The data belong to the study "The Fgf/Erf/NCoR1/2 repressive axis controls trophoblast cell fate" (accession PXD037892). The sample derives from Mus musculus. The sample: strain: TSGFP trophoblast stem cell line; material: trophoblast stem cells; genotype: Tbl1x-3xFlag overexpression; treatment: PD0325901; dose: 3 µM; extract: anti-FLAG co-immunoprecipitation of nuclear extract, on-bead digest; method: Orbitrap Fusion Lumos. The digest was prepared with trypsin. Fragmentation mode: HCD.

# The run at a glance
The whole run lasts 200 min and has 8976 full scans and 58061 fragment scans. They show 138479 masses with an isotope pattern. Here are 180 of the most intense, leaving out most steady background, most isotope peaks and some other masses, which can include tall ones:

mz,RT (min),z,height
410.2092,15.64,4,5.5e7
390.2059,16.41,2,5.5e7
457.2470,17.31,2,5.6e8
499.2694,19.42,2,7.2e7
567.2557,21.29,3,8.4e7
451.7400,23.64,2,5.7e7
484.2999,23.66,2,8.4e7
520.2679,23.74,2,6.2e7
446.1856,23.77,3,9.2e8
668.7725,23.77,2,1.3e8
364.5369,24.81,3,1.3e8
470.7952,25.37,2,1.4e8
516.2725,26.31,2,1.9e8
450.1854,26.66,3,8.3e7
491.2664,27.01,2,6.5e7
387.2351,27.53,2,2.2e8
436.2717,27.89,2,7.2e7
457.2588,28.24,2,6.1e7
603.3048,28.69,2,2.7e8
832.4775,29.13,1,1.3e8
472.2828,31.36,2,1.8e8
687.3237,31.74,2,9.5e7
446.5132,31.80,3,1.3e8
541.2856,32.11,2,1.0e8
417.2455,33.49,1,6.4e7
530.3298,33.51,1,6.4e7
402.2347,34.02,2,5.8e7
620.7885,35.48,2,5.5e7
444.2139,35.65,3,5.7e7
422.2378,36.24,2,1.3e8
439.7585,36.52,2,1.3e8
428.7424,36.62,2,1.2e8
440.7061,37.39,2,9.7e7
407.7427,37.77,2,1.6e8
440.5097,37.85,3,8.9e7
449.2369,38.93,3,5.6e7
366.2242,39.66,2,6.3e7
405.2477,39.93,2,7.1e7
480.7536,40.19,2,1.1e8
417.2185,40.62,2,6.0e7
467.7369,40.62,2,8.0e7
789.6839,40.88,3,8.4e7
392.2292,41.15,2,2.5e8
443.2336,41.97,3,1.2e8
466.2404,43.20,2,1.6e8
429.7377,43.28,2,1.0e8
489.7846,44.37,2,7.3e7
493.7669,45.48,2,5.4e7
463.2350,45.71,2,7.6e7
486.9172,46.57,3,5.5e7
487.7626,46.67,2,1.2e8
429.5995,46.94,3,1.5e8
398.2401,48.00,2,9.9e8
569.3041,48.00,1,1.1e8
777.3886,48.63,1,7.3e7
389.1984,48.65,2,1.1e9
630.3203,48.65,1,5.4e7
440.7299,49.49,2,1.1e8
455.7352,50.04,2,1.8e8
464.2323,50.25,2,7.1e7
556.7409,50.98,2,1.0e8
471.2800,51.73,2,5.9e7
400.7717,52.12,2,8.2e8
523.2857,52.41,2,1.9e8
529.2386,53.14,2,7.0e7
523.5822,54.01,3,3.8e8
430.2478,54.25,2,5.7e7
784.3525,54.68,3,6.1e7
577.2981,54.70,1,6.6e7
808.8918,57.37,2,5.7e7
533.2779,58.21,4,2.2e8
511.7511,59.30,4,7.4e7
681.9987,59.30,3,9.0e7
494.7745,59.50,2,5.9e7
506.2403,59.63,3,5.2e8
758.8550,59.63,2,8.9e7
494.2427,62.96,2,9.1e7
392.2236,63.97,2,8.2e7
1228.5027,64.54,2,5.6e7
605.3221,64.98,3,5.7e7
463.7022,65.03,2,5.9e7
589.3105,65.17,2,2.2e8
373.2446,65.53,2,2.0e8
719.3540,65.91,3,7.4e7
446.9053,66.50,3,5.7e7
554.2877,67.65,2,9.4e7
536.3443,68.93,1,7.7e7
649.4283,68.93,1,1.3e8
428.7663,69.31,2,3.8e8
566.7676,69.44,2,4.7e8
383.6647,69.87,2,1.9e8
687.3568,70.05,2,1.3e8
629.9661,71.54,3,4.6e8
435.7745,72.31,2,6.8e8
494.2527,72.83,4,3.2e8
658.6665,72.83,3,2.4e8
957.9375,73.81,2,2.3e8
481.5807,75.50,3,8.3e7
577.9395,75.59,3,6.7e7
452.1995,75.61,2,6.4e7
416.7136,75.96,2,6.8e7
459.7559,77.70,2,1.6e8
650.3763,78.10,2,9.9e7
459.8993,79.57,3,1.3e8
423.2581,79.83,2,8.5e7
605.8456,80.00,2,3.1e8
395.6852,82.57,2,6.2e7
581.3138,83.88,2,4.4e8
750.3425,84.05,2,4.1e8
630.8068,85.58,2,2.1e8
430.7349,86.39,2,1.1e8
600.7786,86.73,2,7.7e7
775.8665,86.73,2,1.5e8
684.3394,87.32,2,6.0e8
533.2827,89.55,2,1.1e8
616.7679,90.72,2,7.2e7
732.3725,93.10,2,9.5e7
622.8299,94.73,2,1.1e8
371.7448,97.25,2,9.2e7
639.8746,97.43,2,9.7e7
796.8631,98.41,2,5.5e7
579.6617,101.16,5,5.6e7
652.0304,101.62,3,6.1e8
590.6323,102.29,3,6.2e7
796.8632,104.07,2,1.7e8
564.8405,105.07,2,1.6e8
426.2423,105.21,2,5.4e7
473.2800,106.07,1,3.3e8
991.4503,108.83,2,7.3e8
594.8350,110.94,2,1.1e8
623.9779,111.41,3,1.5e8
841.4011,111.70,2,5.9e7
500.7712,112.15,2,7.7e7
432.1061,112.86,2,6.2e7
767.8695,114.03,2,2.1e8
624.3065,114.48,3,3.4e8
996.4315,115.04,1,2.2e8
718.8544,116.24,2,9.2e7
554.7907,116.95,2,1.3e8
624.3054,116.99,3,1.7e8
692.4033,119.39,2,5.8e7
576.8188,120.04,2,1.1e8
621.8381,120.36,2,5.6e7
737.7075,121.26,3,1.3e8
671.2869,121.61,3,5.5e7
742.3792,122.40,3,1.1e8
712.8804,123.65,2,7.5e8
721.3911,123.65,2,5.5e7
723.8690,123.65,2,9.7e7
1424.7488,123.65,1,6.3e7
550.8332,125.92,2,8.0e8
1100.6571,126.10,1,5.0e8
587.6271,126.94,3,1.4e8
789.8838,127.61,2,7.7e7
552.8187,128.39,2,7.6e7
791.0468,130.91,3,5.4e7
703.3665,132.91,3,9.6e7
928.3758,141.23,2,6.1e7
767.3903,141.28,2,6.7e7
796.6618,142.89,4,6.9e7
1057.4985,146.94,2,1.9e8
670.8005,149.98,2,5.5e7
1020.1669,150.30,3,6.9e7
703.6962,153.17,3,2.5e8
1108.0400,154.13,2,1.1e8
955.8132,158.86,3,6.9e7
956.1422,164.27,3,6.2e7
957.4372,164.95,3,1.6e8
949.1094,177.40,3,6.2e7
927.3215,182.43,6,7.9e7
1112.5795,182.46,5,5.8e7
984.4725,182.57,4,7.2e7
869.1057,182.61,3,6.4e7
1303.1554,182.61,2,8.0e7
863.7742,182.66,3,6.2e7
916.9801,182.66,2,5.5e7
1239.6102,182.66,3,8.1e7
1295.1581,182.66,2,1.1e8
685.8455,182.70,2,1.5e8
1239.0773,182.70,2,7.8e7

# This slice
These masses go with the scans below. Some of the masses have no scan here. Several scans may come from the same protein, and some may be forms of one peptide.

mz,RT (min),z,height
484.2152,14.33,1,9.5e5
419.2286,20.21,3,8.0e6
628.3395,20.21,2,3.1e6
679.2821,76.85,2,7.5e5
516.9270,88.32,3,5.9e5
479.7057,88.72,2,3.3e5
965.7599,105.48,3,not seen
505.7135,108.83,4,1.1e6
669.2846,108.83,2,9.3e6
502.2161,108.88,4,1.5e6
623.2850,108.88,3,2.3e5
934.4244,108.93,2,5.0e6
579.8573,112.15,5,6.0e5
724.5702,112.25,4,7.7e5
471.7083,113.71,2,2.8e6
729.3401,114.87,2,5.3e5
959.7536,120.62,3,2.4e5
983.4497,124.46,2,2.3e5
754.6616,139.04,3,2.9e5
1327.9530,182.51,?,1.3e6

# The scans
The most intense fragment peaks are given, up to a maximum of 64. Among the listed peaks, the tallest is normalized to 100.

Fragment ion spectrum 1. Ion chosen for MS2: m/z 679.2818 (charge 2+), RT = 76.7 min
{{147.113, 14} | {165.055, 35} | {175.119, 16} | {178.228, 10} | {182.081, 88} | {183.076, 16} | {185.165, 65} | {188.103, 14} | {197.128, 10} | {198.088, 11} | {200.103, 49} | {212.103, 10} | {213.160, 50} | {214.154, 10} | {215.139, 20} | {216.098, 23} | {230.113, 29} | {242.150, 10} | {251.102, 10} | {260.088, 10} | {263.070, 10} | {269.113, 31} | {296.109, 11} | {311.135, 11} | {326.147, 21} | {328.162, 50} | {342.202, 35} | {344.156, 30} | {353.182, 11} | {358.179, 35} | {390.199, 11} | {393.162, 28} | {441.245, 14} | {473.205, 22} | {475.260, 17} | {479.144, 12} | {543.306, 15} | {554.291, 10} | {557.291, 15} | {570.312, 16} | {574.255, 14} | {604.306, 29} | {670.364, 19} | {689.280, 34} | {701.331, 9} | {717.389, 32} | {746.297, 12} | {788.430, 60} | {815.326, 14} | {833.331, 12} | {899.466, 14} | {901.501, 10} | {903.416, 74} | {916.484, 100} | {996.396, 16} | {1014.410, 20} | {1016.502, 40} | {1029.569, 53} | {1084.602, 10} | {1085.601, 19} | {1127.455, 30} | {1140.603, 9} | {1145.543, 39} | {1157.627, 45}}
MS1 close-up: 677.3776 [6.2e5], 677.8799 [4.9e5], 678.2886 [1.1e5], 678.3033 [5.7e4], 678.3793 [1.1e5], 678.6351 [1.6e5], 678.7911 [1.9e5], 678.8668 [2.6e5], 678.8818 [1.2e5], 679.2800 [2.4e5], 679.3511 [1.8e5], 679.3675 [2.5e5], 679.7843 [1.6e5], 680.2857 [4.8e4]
Rank 1: NTQPIM[+15.9949]DTDGSY (99%)
Protein: Ig gamma-1 chain C region secreted form (Ighg1, P01868) (or a close relative)
Explained peaks: 182.081 y1 | 269.113 y2 | 1014.410 y9 | 216.098 b2 | 344.156 b3 | 554.291 b5 | 701.331 b6 | 251.102 y2-H2O | 996.396 y9-H2O | 198.088 b2-H2O | 326.147 b3-H2O | 188.103 a2

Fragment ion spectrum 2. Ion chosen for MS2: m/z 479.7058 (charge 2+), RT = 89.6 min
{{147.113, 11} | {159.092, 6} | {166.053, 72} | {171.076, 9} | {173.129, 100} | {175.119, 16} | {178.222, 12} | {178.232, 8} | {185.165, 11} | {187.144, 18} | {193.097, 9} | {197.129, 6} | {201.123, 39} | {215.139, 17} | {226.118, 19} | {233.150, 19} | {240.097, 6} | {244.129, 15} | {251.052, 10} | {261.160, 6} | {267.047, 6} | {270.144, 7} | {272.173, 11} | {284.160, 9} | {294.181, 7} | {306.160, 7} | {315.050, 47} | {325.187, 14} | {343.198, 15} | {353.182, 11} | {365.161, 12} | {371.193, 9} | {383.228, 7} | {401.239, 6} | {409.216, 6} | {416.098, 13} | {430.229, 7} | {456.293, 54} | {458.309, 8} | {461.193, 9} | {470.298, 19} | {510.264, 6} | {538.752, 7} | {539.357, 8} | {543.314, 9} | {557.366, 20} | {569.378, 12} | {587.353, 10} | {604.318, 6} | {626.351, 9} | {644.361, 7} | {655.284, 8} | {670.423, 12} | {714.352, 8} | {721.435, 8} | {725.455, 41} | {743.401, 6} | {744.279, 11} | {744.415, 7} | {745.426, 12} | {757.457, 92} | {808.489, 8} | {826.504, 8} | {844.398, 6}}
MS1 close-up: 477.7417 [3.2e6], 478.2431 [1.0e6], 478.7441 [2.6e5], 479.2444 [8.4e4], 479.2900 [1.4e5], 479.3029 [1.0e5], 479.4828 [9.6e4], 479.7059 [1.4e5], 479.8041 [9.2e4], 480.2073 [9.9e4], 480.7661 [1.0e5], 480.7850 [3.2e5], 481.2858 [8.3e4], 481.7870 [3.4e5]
Rank 1: DKVSLTC[+45.9877]M[+15.9949] (99%)
Protein: Ig gamma-1 chain C region secreted form (Ighg1, P01868)
Explained peaks: 166.053 y1 | 315.050 y2 | 416.098 y3 | 244.129 b2 | 343.198 b3 | 430.229 b4 | 543.314 b5 | 644.361 b6 | 251.052 y2-CH4SO | 226.118 b2-H2O | 325.187 b3-H2O | 626.351 b6-H2O | 401.239 internal VSLT

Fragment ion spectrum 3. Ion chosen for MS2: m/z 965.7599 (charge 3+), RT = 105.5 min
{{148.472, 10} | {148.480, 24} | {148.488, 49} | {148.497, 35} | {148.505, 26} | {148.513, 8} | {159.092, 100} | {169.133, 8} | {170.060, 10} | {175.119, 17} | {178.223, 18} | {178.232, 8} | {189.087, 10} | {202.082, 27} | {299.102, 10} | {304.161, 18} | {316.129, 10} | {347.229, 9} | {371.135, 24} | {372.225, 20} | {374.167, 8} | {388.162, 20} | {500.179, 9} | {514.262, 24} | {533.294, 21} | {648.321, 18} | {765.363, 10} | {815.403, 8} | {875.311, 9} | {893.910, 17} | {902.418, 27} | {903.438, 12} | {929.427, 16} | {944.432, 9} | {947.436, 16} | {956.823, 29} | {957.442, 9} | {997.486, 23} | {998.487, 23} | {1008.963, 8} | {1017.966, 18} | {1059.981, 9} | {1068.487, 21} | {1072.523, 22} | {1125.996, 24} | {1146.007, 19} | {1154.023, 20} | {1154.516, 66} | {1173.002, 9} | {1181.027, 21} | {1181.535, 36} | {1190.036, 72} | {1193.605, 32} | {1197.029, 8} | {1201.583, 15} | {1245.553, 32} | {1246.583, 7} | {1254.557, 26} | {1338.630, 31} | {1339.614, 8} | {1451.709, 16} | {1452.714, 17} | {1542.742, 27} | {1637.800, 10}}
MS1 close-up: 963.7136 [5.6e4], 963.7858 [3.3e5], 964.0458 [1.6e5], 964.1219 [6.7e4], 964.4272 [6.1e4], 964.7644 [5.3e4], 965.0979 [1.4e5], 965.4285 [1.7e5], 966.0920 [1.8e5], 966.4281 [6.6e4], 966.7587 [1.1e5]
Rank 1: SNWEAGN[+0.9840]TFTC[+45.9877]SVLHEGLHNHHTEK (98%)
Protein: Ig gamma-1 chain C region secreted form (Ighg1, P01868)
Explained peaks: 514.262 y4 | 765.363 y6 | 902.418 y7 | 1072.523 y9 | 1201.583 y10 | 1338.630 y11 | 1451.709 y12 | 1637.800 y14 | 893.910 y15++ | 944.432 y16++ | 1017.966 y17++ | 1068.487 y18++ | 1125.996 y19++ | 1154.516 y20++ | 1190.036 y21++ | 1254.557 y22++ | 202.082 b2 | 388.162 b3 | 997.486 y8-H2O | 998.487 y8-NH3 | 1008.963 y17-H2O++ | 1059.981 y18-NH3++ | 1146.007 y20-NH3++ | 1181.027 y21-H2O++ | 1181.535 y21-NH3++ | 1245.553 y22-H2O++ | 371.135 b3-NH3 | 500.179 b4-NH3 | 316.129 internal WE | 159.092 Imm-W | 1452.714 y12 M+1

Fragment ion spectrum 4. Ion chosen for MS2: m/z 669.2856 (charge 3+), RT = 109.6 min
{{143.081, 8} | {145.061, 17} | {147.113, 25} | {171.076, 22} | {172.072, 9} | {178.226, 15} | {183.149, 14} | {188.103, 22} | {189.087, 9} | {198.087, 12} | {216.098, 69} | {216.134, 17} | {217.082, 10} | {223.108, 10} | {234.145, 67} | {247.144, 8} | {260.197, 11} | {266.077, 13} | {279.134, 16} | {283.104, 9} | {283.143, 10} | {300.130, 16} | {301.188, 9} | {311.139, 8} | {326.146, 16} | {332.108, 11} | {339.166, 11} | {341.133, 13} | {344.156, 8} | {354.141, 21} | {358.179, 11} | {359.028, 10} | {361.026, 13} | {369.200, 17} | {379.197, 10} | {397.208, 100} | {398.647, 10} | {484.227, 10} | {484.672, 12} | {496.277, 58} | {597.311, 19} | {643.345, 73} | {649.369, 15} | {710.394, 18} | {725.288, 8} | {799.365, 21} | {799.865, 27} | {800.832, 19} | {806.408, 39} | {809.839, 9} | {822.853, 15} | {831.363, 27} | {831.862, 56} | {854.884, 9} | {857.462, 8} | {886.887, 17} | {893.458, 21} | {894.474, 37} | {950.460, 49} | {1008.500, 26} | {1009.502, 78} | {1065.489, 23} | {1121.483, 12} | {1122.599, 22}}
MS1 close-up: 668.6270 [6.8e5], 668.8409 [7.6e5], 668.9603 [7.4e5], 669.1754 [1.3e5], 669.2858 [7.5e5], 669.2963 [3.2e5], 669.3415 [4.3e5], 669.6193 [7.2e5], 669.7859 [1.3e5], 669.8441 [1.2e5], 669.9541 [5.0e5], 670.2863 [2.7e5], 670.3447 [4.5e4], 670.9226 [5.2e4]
Rank 1: NTQPIM[+15.9949]DTDGSYFVYSK and an aluminium ion in place of three protons (+23.958 Da), position not fixed by the fragments (85%); none of these (15%)
Protein: Ig gamma-1 chain C region secreted form (Ighg1, P01868) (or a close relative)
Explained peaks: 147.113 y1 | 234.145 y2 | 397.208 y3 | 496.277 y4 | 643.345 y5 | 806.408 y6 | 950.460 y8 | 1065.489 y9 | 216.098 b2 | 344.156 b3 | 216.134 y2-H2O | 379.197 y3-H2O | 822.853 y14-H2O++ | 198.087 b2-H2O | 326.146 b3-H2O | 188.103 a2 | 145.061 internal GS | 189.087 internal TD-CO | 217.082 internal TD | 247.144 internal FV | 283.143 internal YF-CO | 311.139 internal YF | 358.179 internal PIM[+15.9949]

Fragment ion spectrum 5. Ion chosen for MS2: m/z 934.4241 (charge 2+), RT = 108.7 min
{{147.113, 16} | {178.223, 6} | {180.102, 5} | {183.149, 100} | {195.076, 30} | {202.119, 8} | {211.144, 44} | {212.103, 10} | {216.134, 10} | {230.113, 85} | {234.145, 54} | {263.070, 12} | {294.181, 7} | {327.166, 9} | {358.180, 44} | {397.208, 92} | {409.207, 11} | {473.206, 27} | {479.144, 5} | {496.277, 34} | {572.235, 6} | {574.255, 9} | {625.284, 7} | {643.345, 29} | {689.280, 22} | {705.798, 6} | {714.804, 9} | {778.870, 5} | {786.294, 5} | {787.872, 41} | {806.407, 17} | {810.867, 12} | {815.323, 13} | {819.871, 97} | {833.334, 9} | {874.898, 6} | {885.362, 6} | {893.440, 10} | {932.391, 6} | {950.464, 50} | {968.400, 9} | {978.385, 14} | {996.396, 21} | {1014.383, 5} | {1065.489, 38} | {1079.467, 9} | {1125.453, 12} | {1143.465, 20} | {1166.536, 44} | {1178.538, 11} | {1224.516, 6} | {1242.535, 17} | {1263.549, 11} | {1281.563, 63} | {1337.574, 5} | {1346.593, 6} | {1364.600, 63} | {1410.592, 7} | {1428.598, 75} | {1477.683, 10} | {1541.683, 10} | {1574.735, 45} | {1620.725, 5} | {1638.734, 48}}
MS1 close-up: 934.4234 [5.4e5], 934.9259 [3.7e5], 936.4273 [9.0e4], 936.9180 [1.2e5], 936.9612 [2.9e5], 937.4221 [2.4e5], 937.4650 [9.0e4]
Relative to scan 4, this peptide measures about 138.00 Da lighter. The peaks in common include scan 4's y1, y2, y3, y4, y5, y6, y8 and y9.
Rank 1: TQPIM[+15.9949]DTDGSYFVYSK (99%)
Protein: Ig gamma-1 chain C region secreted form (Ighg1, P01868) (or a close relative)
Explained peaks: 147.113 y1 | 234.145 y2 | 397.208 y3 | 496.277 y4 | 643.345 y5 | 806.407 y6 | 893.440 y7 | 950.464 y8 | 1065.489 y9 | 1166.536 y10 | 1281.563 y11 | 1428.598 y12 | 714.804 y12++ | 1541.683 y13 | 1638.734 y14 | 819.871 y14++ | 230.113 b2 | 327.166 b3 | 216.134 y2-H2O | 1263.549 y11-H2O | 1364.600 y12-CH4SO | 1410.592 y12-H2O | 705.798 y12-H2O++ | 1477.683 y13-CH4SO | 1574.735 y14-CH4SO | 1620.725 y14-H2O | 787.872 y14-CH4SO++ | 810.867 y14-H2O++ | 874.898 y15-H2O++ | 212.103 b2-H2O | 202.119 a2 | 183.149 internal PI-CO | 211.144 internal PI | 263.070 internal M[+15.9949]D | 358.180 internal PIM[+15.9949] | 473.206 internal PIM[+15.9949]D | 479.144 internal M[+15.9949]DTD | 574.255 internal PIM[+15.9949]DT | 689.280 internal PIM[+15.9949]DTD

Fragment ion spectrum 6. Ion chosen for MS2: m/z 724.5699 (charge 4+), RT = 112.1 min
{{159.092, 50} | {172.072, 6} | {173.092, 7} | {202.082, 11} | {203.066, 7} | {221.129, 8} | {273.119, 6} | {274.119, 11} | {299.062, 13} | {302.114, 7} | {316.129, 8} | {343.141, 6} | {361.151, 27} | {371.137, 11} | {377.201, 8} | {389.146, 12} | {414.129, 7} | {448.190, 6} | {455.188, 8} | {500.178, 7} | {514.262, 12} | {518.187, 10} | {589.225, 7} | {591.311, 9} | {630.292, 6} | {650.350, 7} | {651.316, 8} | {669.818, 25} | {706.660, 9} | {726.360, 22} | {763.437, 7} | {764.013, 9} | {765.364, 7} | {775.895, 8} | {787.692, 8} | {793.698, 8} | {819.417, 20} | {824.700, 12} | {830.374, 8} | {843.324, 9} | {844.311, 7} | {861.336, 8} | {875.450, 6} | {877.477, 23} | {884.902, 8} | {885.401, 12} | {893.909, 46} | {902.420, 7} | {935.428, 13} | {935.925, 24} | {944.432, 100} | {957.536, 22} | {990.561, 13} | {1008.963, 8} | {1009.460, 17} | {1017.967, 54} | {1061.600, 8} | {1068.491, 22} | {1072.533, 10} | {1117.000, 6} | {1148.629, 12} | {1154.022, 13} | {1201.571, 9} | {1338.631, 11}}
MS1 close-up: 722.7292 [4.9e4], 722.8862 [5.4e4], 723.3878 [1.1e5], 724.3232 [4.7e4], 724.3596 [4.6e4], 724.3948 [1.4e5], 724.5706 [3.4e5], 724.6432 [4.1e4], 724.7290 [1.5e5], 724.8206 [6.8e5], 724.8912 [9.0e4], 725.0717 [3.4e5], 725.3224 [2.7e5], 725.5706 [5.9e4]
Same neutral mass as scan 3, in a different charge state, but 7 min later. A modification may sit on another residue here, which would move the fragments between the two sites. Shared peaks include that scan's y7, y9, y10, y11, y15++, y16++, y17++ and y18++.
Rank 1: SN[+0.9840]WEAGNTFTC[+45.9877]SVLHEGLHNHHTEK (98%)
Protein: Ig gamma-1 chain C region secreted form (Ighg1, P01868)
Explained peaks: 377.201 y3 | 514.262 y4 | 651.316 y5 | 765.364 y6 | 902.420 y7 | 1072.533 y9 | 1201.571 y10 | 1338.631 y11 | 669.818 y11++ | 726.360 y12++ | 775.895 y13++ | 819.417 y14++ | 893.909 y15++ | 944.432 y16++ | 1017.967 y17++ | 1068.491 y18++ | 1154.022 y20++ | 203.066 b2 | 389.146 b3 | 518.187 b4 | 589.225 b5 | 861.336 b8 | 885.401 y7-NH3 | 884.902 y15-H2O++ | 935.428 y16-H2O++ | 935.925 y16-NH3++ | 1008.963 y17-H2O++ | 1009.460 y17-NH3++ | 1117.000 y19-NH3++ | 371.137 b3-H2O | 500.178 b4-H2O | 843.324 b8-H2O | 844.311 b8-NH3 | 361.151 a3 | 172.072 internal GN | 273.119 internal GNT | 274.119 internal N[+0.9840]W-CO | 302.114 internal N[+0.9840]W | 316.129 internal WE | 159.092 Imm-W

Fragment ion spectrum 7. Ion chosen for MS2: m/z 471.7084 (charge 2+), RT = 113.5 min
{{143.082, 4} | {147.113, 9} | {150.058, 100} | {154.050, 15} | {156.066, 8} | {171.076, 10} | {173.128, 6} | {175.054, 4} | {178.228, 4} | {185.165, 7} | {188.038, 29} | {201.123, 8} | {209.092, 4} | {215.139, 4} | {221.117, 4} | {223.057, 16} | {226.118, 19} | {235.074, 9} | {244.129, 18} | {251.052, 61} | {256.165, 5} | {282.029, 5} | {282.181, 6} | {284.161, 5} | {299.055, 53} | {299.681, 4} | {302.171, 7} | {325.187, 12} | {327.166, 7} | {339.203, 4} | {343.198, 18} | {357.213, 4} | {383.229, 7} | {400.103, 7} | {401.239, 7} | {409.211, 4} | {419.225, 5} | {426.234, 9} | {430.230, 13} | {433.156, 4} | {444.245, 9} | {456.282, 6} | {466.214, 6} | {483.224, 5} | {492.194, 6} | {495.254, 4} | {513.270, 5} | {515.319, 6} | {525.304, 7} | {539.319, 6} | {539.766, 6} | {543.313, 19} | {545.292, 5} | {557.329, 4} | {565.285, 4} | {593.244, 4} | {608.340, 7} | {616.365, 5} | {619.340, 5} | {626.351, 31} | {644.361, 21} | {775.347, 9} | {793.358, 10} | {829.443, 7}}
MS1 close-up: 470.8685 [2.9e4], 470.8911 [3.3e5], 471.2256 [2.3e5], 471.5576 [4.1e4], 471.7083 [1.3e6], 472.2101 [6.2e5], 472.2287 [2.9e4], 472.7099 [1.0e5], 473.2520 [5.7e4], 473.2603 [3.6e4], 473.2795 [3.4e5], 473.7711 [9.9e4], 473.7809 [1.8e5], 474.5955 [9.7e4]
Against scan 2, the neutral mass is about 15.99 Da lighter. Recurring here: that scan's b2, b3, b4, b5 and b6. Moved by the same mass: that scan's y1 to 150.058, y2 to 299.055, y3 to 400.103.
Rank 1: DKVSLTC[+45.9877]M (99%)
Protein: Ig gamma-1 chain C region secreted form (Ighg1, P01868)
Explained peaks: 150.058 y1 | 299.055 y2 | 400.103 y3 | 244.129 b2 | 343.198 b3 | 430.230 b4 | 543.313 b5 | 644.361 b6 | 793.358 b7 | 226.118 b2-H2O | 325.187 b3-H2O | 525.304 b5-H2O | 626.351 b6-H2O | 775.347 b7-H2O | 515.319 a5 | 616.365 a6 | 173.128 internal SL-CO | 201.123 internal SL | 215.139 internal LT | 223.057 internal TC[+45.9877]-CO | 251.052 internal TC[+45.9877] | 284.161 internal SLT-H2O | 302.171 internal SLT | 401.239 internal VSLT

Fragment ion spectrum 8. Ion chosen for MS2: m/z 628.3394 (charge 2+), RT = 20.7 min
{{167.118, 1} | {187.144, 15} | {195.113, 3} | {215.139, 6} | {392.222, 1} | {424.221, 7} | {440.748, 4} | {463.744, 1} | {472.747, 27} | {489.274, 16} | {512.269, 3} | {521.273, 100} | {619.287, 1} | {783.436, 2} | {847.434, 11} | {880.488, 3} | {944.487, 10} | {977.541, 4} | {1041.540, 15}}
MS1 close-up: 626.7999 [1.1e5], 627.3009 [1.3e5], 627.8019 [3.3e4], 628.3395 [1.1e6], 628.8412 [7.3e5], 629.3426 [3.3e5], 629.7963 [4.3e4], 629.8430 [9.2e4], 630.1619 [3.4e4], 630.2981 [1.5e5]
Rank 1: TIPPPKEQM[+15.9949]AK (85%); none of these (15%)
Protein: Ig gamma-1 chain C region secreted form (Ighg1, P01868)
Explained peaks: 847.434 y7 | 424.221 y7++ | 944.487 y8 | 472.747 y8++ | 1041.540 y9 | 521.273 y9++ | 215.139 b2 | 783.436 y7-CH4SO | 392.222 y7-CH4SO++ | 880.488 y8-CH4SO | 440.748 y8-CH4SO++ | 463.744 y8-H2O++ | 977.541 y9-CH4SO | 489.274 y9-CH4SO++ | 512.269 y9-H2O++ | 187.144 a2 | 167.118 internal PP-CO | 195.113 internal PP

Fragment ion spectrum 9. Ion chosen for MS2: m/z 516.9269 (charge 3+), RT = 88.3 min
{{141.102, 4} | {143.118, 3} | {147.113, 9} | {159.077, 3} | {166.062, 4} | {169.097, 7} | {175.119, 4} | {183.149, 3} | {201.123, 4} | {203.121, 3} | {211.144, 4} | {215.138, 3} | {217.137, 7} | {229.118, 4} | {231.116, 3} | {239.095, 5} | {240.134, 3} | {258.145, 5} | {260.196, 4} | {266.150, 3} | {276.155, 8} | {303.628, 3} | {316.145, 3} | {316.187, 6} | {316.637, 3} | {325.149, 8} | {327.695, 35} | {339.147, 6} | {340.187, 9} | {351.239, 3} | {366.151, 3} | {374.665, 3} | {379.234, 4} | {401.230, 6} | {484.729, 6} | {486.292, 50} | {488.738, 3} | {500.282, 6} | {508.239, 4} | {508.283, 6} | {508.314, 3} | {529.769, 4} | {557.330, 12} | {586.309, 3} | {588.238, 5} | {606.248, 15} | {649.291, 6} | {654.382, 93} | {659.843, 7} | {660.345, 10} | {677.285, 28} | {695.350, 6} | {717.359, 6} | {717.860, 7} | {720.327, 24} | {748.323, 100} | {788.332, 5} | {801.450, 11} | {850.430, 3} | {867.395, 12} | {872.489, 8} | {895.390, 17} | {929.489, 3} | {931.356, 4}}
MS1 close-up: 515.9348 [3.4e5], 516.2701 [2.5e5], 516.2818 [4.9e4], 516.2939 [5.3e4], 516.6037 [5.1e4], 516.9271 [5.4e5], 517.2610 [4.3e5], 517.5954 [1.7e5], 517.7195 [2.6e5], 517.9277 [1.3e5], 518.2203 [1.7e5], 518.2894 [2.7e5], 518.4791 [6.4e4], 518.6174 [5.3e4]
Rank 1: C[+45.9877]RVNSAAFPAPIEK (99%)
Protein: Ig gamma-1 chain C region secreted form (Ighg1, P01868)
Explained peaks: 147.113 y1 | 276.155 y2 | 486.292 y4 | 557.330 y5 | 654.382 y6 | 327.695 y6++ | 801.450 y7 | 401.230 y7++ | 872.489 y8 | 606.248 b5 | 303.628 b5++ | 677.285 b6 | 339.147 b6++ | 748.323 b7 | 374.665 b7++ | 895.390 b8 | 258.145 y2-H2O | 588.238 b5-H2O | 366.151 b7-NH3++ | 649.291 a6 | 720.327 a7 | 867.395 a8 | 141.102 internal PA-CO | 159.077 internal SA | 169.097 internal PA | 183.149 internal PI-CO | 211.144 internal PI | 266.150 internal PAP | 340.187 internal PIE | 379.234 internal PAPI

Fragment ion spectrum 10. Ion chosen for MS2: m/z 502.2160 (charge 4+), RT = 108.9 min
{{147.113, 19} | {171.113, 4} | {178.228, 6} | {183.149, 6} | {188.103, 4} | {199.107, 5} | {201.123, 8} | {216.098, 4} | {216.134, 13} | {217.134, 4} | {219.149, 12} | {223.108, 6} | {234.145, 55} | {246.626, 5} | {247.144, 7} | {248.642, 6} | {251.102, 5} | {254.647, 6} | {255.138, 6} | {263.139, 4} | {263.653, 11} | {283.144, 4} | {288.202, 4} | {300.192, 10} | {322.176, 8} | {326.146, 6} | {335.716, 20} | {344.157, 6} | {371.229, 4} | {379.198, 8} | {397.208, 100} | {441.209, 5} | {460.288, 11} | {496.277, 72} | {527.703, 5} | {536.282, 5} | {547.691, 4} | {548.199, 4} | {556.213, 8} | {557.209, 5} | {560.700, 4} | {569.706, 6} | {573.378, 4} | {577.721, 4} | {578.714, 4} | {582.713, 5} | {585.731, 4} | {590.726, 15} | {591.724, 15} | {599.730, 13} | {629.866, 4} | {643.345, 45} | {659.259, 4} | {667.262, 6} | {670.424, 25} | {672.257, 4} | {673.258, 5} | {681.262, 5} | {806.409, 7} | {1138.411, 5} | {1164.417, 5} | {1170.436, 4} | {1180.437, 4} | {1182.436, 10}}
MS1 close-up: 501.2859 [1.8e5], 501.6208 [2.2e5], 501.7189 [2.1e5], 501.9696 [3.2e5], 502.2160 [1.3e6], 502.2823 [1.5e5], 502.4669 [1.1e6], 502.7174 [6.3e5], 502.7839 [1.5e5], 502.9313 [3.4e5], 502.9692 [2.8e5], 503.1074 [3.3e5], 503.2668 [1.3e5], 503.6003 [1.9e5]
The same neutral mass as scan 4, at another charge. Shared peaks include scan 4's b2, b3, y1, y2, y3, y4, y5 and y6.
Rank 1: NTQPIM[+15.9949]DTDGSYFVYSK with an aluminium ion in place of three protons (+23.958 Da); the site is not settled (90%)
Protein: Ig gamma-1 chain C region secreted form (Ighg1, P01868) (or a close relative)
Explained peaks: 147.113 y1 | 234.145 y2 | 397.208 y3 | 199.107 y3++ | 496.277 y4 | 248.642 y4++ | 643.345 y5 | 322.176 y5++ | 806.409 y6 | 216.098 b2 | 344.157 b3 | 441.209 b4 | 216.134 y2-H2O | 379.198 y3-H2O | 326.146 b3-H2O | 536.282 b5-H2O | 1182.436 b11-H2O | 188.103 a2 | 219.149 internal FV-CO | 223.108 internal SY-CO | 247.144 internal FV | 251.102 internal SY | 263.139 internal VY

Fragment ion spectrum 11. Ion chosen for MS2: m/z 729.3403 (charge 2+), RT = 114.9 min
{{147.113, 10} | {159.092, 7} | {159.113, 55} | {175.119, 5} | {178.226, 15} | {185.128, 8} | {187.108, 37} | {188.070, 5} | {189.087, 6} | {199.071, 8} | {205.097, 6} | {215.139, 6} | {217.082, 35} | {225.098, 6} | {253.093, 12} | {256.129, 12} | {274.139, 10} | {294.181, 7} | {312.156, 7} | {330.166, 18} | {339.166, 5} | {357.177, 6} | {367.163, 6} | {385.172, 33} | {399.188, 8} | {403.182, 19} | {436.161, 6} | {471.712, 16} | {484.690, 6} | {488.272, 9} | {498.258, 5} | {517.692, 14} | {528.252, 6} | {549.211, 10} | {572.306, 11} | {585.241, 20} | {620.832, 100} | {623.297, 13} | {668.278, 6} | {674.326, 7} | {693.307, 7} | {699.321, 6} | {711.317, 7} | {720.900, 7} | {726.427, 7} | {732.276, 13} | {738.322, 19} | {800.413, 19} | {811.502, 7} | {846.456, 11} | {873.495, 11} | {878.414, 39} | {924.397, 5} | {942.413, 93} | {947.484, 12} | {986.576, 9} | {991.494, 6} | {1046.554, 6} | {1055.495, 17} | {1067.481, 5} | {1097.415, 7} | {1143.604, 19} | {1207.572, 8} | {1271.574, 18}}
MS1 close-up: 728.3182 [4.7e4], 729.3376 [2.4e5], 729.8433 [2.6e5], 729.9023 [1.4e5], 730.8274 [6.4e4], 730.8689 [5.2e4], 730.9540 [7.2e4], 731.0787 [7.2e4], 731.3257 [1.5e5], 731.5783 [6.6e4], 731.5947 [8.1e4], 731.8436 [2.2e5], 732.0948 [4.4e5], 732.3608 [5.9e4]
Rank 1: SVSELPIM[+15.9949]HQDW (99%)
Protein: Ig gamma-1 chain C region secreted form (Ighg1, P01868)
Explained peaks: 205.097 y1 | 585.241 y4 | 732.276 y5 | 942.413 y7 | 471.712 y7++ | 1055.495 y8 | 528.252 y8++ | 1271.574 y10 | 187.108 b2 | 274.139 b3 | 403.182 b4 | 668.278 y5-CH4SO | 878.414 y7-CH4SO | 924.397 y7-H2O | 991.494 y8-CH4SO | 1207.572 y10-CH4SO | 256.129 b3-H2O | 385.172 b4-H2O | 498.258 b5-H2O | 159.113 a2 | 312.156 internal SEL-H2O | 330.166 internal SEL | 623.297 internal PIM[+15.9949]HQ | 738.322 internal PIM[+15.9949]HQD | 159.092 Imm-W

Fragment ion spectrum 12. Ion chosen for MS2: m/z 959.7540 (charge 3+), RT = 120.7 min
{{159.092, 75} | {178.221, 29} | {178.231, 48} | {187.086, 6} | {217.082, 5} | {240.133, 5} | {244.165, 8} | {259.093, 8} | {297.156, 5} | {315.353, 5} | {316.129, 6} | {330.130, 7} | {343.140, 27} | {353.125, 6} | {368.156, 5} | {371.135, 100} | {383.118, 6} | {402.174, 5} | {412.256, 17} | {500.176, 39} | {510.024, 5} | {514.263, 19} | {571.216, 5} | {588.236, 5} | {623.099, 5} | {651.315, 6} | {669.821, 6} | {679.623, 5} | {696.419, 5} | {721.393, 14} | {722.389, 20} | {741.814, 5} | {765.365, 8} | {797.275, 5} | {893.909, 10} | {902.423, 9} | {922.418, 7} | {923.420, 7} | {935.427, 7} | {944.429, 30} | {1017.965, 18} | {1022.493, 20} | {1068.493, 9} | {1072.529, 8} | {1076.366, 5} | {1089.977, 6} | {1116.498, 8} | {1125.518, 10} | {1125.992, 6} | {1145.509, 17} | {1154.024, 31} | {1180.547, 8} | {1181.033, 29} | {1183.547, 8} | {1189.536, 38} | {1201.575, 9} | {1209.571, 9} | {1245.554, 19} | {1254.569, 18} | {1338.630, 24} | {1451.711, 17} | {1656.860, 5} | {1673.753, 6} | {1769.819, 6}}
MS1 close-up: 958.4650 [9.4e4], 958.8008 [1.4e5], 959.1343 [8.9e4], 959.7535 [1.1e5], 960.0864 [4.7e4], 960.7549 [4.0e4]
Relative to scan 6, this peptide measures about 18.01 Da lighter. Recurring here: scan 6's y10, y11, y11++, y15++, y16++, y17++, y18++ and y20++. Moved by the same mass: that scan's b3 to 371.135, b4 to 500.176, b5 to 571.216.
Rank 1: SN[-17.0265]WEAGNTFTC[+45.9877]SVLHEGLHNHHTEK (70%); none of these (30%)
Protein: Ig gamma-1 chain C region secreted form (Ighg1, P01868), if the peptide is right
Explained peaks: 514.263 y4 | 651.315 y5 | 765.365 y6 | 902.423 y7 | 1072.529 y9 | 1201.575 y10 | 1338.630 y11 | 669.821 y11++ | 1451.711 y12 | 893.909 y15++ | 944.429 y16++ | 1017.965 y17++ | 1068.493 y18++ | 1125.518 y19++ | 1154.024 y20++ | 1189.536 y21++ | 371.135 b3 | 500.176 b4 | 571.216 b5 | 1183.547 y10-H2O | 935.427 y16-H2O++ | 1116.498 y19-H2O++ | 1145.509 y20-NH3++ | 1180.547 y21-H2O++ | 1181.033 y21-NH3++ | 1245.554 y22-NH3++ | 353.125 b3-H2O | 343.140 a3 | 316.129 internal WE | 368.156 internal HTE | 159.092 Imm-W

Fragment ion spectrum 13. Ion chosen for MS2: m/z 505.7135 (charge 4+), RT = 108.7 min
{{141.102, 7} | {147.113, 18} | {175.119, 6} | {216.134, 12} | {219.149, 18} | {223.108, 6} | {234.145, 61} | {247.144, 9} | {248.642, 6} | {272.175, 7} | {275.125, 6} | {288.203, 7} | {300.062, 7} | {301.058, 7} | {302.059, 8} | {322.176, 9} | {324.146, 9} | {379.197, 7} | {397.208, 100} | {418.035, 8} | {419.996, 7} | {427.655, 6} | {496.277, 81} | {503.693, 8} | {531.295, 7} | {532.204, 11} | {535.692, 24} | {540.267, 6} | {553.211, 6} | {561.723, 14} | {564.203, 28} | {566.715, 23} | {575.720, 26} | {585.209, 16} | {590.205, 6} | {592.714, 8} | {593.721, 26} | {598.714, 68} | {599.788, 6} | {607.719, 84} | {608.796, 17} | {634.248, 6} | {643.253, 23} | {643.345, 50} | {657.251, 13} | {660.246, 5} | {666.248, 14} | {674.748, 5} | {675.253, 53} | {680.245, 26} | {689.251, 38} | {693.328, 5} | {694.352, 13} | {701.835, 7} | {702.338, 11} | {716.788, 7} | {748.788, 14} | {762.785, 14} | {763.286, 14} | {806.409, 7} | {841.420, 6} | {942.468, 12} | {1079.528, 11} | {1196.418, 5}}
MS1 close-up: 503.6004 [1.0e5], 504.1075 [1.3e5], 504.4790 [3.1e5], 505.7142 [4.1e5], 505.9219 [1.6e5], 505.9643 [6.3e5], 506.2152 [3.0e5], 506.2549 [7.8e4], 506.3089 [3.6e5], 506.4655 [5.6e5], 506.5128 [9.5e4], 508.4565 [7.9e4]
Rank 1: NTQPIM[+15.9949]DTDGSYFVYSK plus a calcium ion in place of two protons (+37.947 Da), site not determined (40%); none of these (60%)
Protein: Ig gamma-1 chain C region secreted form (Ighg1, P01868) (or a close relative), if the peptide is right
Explained peaks: 147.113 y1 | 234.145 y2 | 397.208 y3 | 496.277 y4 | 248.642 y4++ | 643.345 y5 | 322.176 y5++ | 806.409 y6 | 216.134 y2-H2O | 379.197 y3-H2O | 1196.418 b11-H2O

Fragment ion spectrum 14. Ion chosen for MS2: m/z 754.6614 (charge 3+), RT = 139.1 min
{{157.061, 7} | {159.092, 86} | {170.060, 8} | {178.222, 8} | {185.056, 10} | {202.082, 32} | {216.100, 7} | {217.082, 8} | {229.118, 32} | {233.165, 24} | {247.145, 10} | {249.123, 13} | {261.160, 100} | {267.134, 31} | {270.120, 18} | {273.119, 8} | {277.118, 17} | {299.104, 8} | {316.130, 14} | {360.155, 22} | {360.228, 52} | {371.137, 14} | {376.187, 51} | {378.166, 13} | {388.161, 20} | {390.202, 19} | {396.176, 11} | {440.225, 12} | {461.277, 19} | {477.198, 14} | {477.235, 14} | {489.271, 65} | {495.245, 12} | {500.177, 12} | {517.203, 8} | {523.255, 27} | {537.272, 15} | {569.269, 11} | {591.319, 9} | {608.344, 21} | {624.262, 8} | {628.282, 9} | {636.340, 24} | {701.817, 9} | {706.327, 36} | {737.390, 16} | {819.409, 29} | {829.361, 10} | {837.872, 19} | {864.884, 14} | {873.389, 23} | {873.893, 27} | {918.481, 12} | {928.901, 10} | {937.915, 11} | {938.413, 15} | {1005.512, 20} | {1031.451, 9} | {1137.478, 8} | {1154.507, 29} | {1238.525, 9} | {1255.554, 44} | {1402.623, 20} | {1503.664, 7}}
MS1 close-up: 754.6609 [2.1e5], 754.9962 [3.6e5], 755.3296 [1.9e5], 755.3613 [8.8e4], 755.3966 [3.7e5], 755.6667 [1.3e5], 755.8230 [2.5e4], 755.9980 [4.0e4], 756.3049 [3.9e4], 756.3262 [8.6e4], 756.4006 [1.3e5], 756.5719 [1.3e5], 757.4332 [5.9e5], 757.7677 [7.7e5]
Relative to scan 3, this peptide measures about 633.30 Da lighter. Recurring here: scan 3's b2 and b3. Shifted by that mass, divided by the ion's charge: that scan's y20++ to 837.872 (y15++ here), y21++ to 873.389 (y16++ here), y22++ to 937.915 (y17++ here).
Rank 1: SNWEAGNTFTC[+45.9877]SVLHEGLHN (99%)
Protein: Ig gamma-1 chain C region secreted form (Ighg1, P01868)
Explained peaks: 270.120 y2 | 440.225 y4 | 569.269 y5 | 706.327 y6 | 819.409 y7 | 918.481 y8 | 1005.512 y9 | 1154.507 y10 | 1255.554 y11 | 628.282 y11++ | 1402.623 y12 | 701.817 y12++ | 1503.664 y13 | 837.872 y15++ | 873.389 y16++ | 937.915 y17++ | 202.082 b2 | 388.161 b3 | 517.203 b4 | 1137.478 y10-NH3 | 1238.525 y11-NH3 | 829.361 y15-NH3++ | 864.884 y16-NH3++ | 928.901 y17-H2O++ | 185.056 b2-NH3 | 371.137 b3-NH3 | 500.177 b4-NH3 | 216.100 internal NT | 249.123 internal TF | 273.119 internal GNT | 316.130 internal WE | 159.092 Imm-W | 873.893 y16++ M+1 | 938.413 y17++ M+1

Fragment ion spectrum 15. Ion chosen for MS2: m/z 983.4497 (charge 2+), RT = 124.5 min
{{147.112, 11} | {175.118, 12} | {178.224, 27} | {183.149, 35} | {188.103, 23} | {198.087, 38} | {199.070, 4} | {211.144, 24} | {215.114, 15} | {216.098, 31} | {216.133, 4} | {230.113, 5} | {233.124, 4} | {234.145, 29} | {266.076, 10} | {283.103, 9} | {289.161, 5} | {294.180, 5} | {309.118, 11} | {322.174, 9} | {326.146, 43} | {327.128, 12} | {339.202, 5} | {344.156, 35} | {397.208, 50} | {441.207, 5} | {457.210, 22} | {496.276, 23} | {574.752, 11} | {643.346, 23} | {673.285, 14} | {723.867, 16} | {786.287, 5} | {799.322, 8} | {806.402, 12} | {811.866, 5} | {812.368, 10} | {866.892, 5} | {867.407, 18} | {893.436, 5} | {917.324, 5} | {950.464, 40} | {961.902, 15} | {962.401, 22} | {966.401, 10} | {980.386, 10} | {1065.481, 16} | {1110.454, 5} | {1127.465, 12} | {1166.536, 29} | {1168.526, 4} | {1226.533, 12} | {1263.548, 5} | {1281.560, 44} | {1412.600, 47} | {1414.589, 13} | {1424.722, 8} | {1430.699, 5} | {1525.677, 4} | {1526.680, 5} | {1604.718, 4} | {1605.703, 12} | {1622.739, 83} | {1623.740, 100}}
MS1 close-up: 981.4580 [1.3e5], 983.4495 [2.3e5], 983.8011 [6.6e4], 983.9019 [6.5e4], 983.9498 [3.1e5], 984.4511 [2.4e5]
Compared with scan 10, the neutral mass is about 39.95 Da lighter. Shared peaks include scan 10's b3, b4, y1, y2, y3, y4, y5 and y6.
Rank 1: NTQPIMDTDGSYFVYSK (99%)
Protein: Ig gamma-1 chain C region secreted form (Ighg1, P01868) (or a close relative)
Explained peaks: 147.112 y1 | 234.145 y2 | 397.208 y3 | 496.276 y4 | 643.346 y5 | 806.402 y6 | 893.436 y7 | 950.464 y8 | 1065.481 y9 | 1166.536 y10 | 1281.560 y11 | 1412.600 y12 | 1525.677 y13 | 1622.739 y14 | 811.866 y14++ | 216.098 b2 | 344.156 b3 | 441.207 b4 | 216.133 y2-H2O | 1263.548 y11-H2O | 1604.718 y14-H2O | 1605.703 y14-NH3 | 866.892 y15-H2O++ | 198.087 b2-H2O | 199.070 b2-NH3 | 326.146 b3-H2O | 327.128 b3-NH3 | 188.103 a2 | 183.149 internal PI-CO | 211.144 internal PI | 230.113 internal TQ | 339.202 internal QPI | 457.210 internal PIMD | 673.285 internal PIMDTD | 1526.680 y13 M+1 | 1623.740 y14 M+1

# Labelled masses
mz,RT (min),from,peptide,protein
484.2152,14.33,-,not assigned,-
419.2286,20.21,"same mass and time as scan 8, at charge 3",TIPPPKEQM[+15.9949]AK,Ighg1
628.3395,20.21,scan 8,TIPPPKEQM[+15.9949]AK,Ighg1
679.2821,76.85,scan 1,NTQPIM[+15.9949]DTDGSY,Ighg1 (or a close relative)
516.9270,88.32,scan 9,C[+45.9877]RVNSAAFPAPIEK,Ighg1
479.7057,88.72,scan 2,DKVSLTC[+45.9877]M[+15.9949],Ighg1
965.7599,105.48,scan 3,SNWEAGN[+0.9840]TFTC[+45.9877]SVLHEGLHNHHTEK,Ighg1
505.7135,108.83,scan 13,NTQPIM[+15.9949]DTDGSYFVYSK with a calcium ion in place of two protons (+37.947 Da); the site is not settled (only a guess),"Ighg1 (or a close relative), if the peptide is right"
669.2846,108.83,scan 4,NTQPIM[+15.9949]DTDGSYFVYSK + an aluminium ion in place of three protons (+23.958 Da) (site open),Ighg1 (or a close relative)
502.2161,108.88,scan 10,NTQPIM[+15.9949]DTDGSYFVYSK with an aluminium ion in place of three protons (+23.958 Da) (unlocalised),Ighg1 (or a close relative)
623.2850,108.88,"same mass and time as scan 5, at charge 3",TQPIM[+15.9949]DTDGSYFVYSK,Ighg1 (or a close relative)
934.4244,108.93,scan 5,TQPIM[+15.9949]DTDGSYFVYSK,Ighg1 (or a close relative)
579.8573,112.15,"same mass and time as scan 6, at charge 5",SN[+0.9840]WEAGNTFTC[+45.9877]SVLHEGLHNHHTEK,Ighg1
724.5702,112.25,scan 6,SN[+0.9840]WEAGNTFTC[+45.9877]SVLHEGLHNHHTEK,Ighg1
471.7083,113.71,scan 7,DKVSLTC[+45.9877]M,Ighg1
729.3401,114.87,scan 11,SVSELPIM[+15.9949]HQDW,Ighg1
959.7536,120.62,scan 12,SN[-17.0265]WEAGNTFTC[+45.9877]SVLHEGLHNHHTEK (uncertain),"Ighg1, if the peptide is right"
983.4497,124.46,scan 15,NTQPIMDTDGSYFVYSK,Ighg1 (or a close relative)
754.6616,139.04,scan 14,SNWEAGNTFTC[+45.9877]SVLHEGLHN,Ighg1
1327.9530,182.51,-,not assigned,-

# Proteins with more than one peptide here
- Scans 1, 2, 3, 4, 5, 6, 7, 8, 9, 10, 11, 14 and 15: 9 peptides of Ig gamma-1 chain C region secreted form (Ighg1, P01868). These scans cover residues 179-190, 198-211, 227-245, 270-286 and 292-316 of its 324 residues. 3 of the peptides could also come from a close relative. Scans 12 and 13 may belong here too.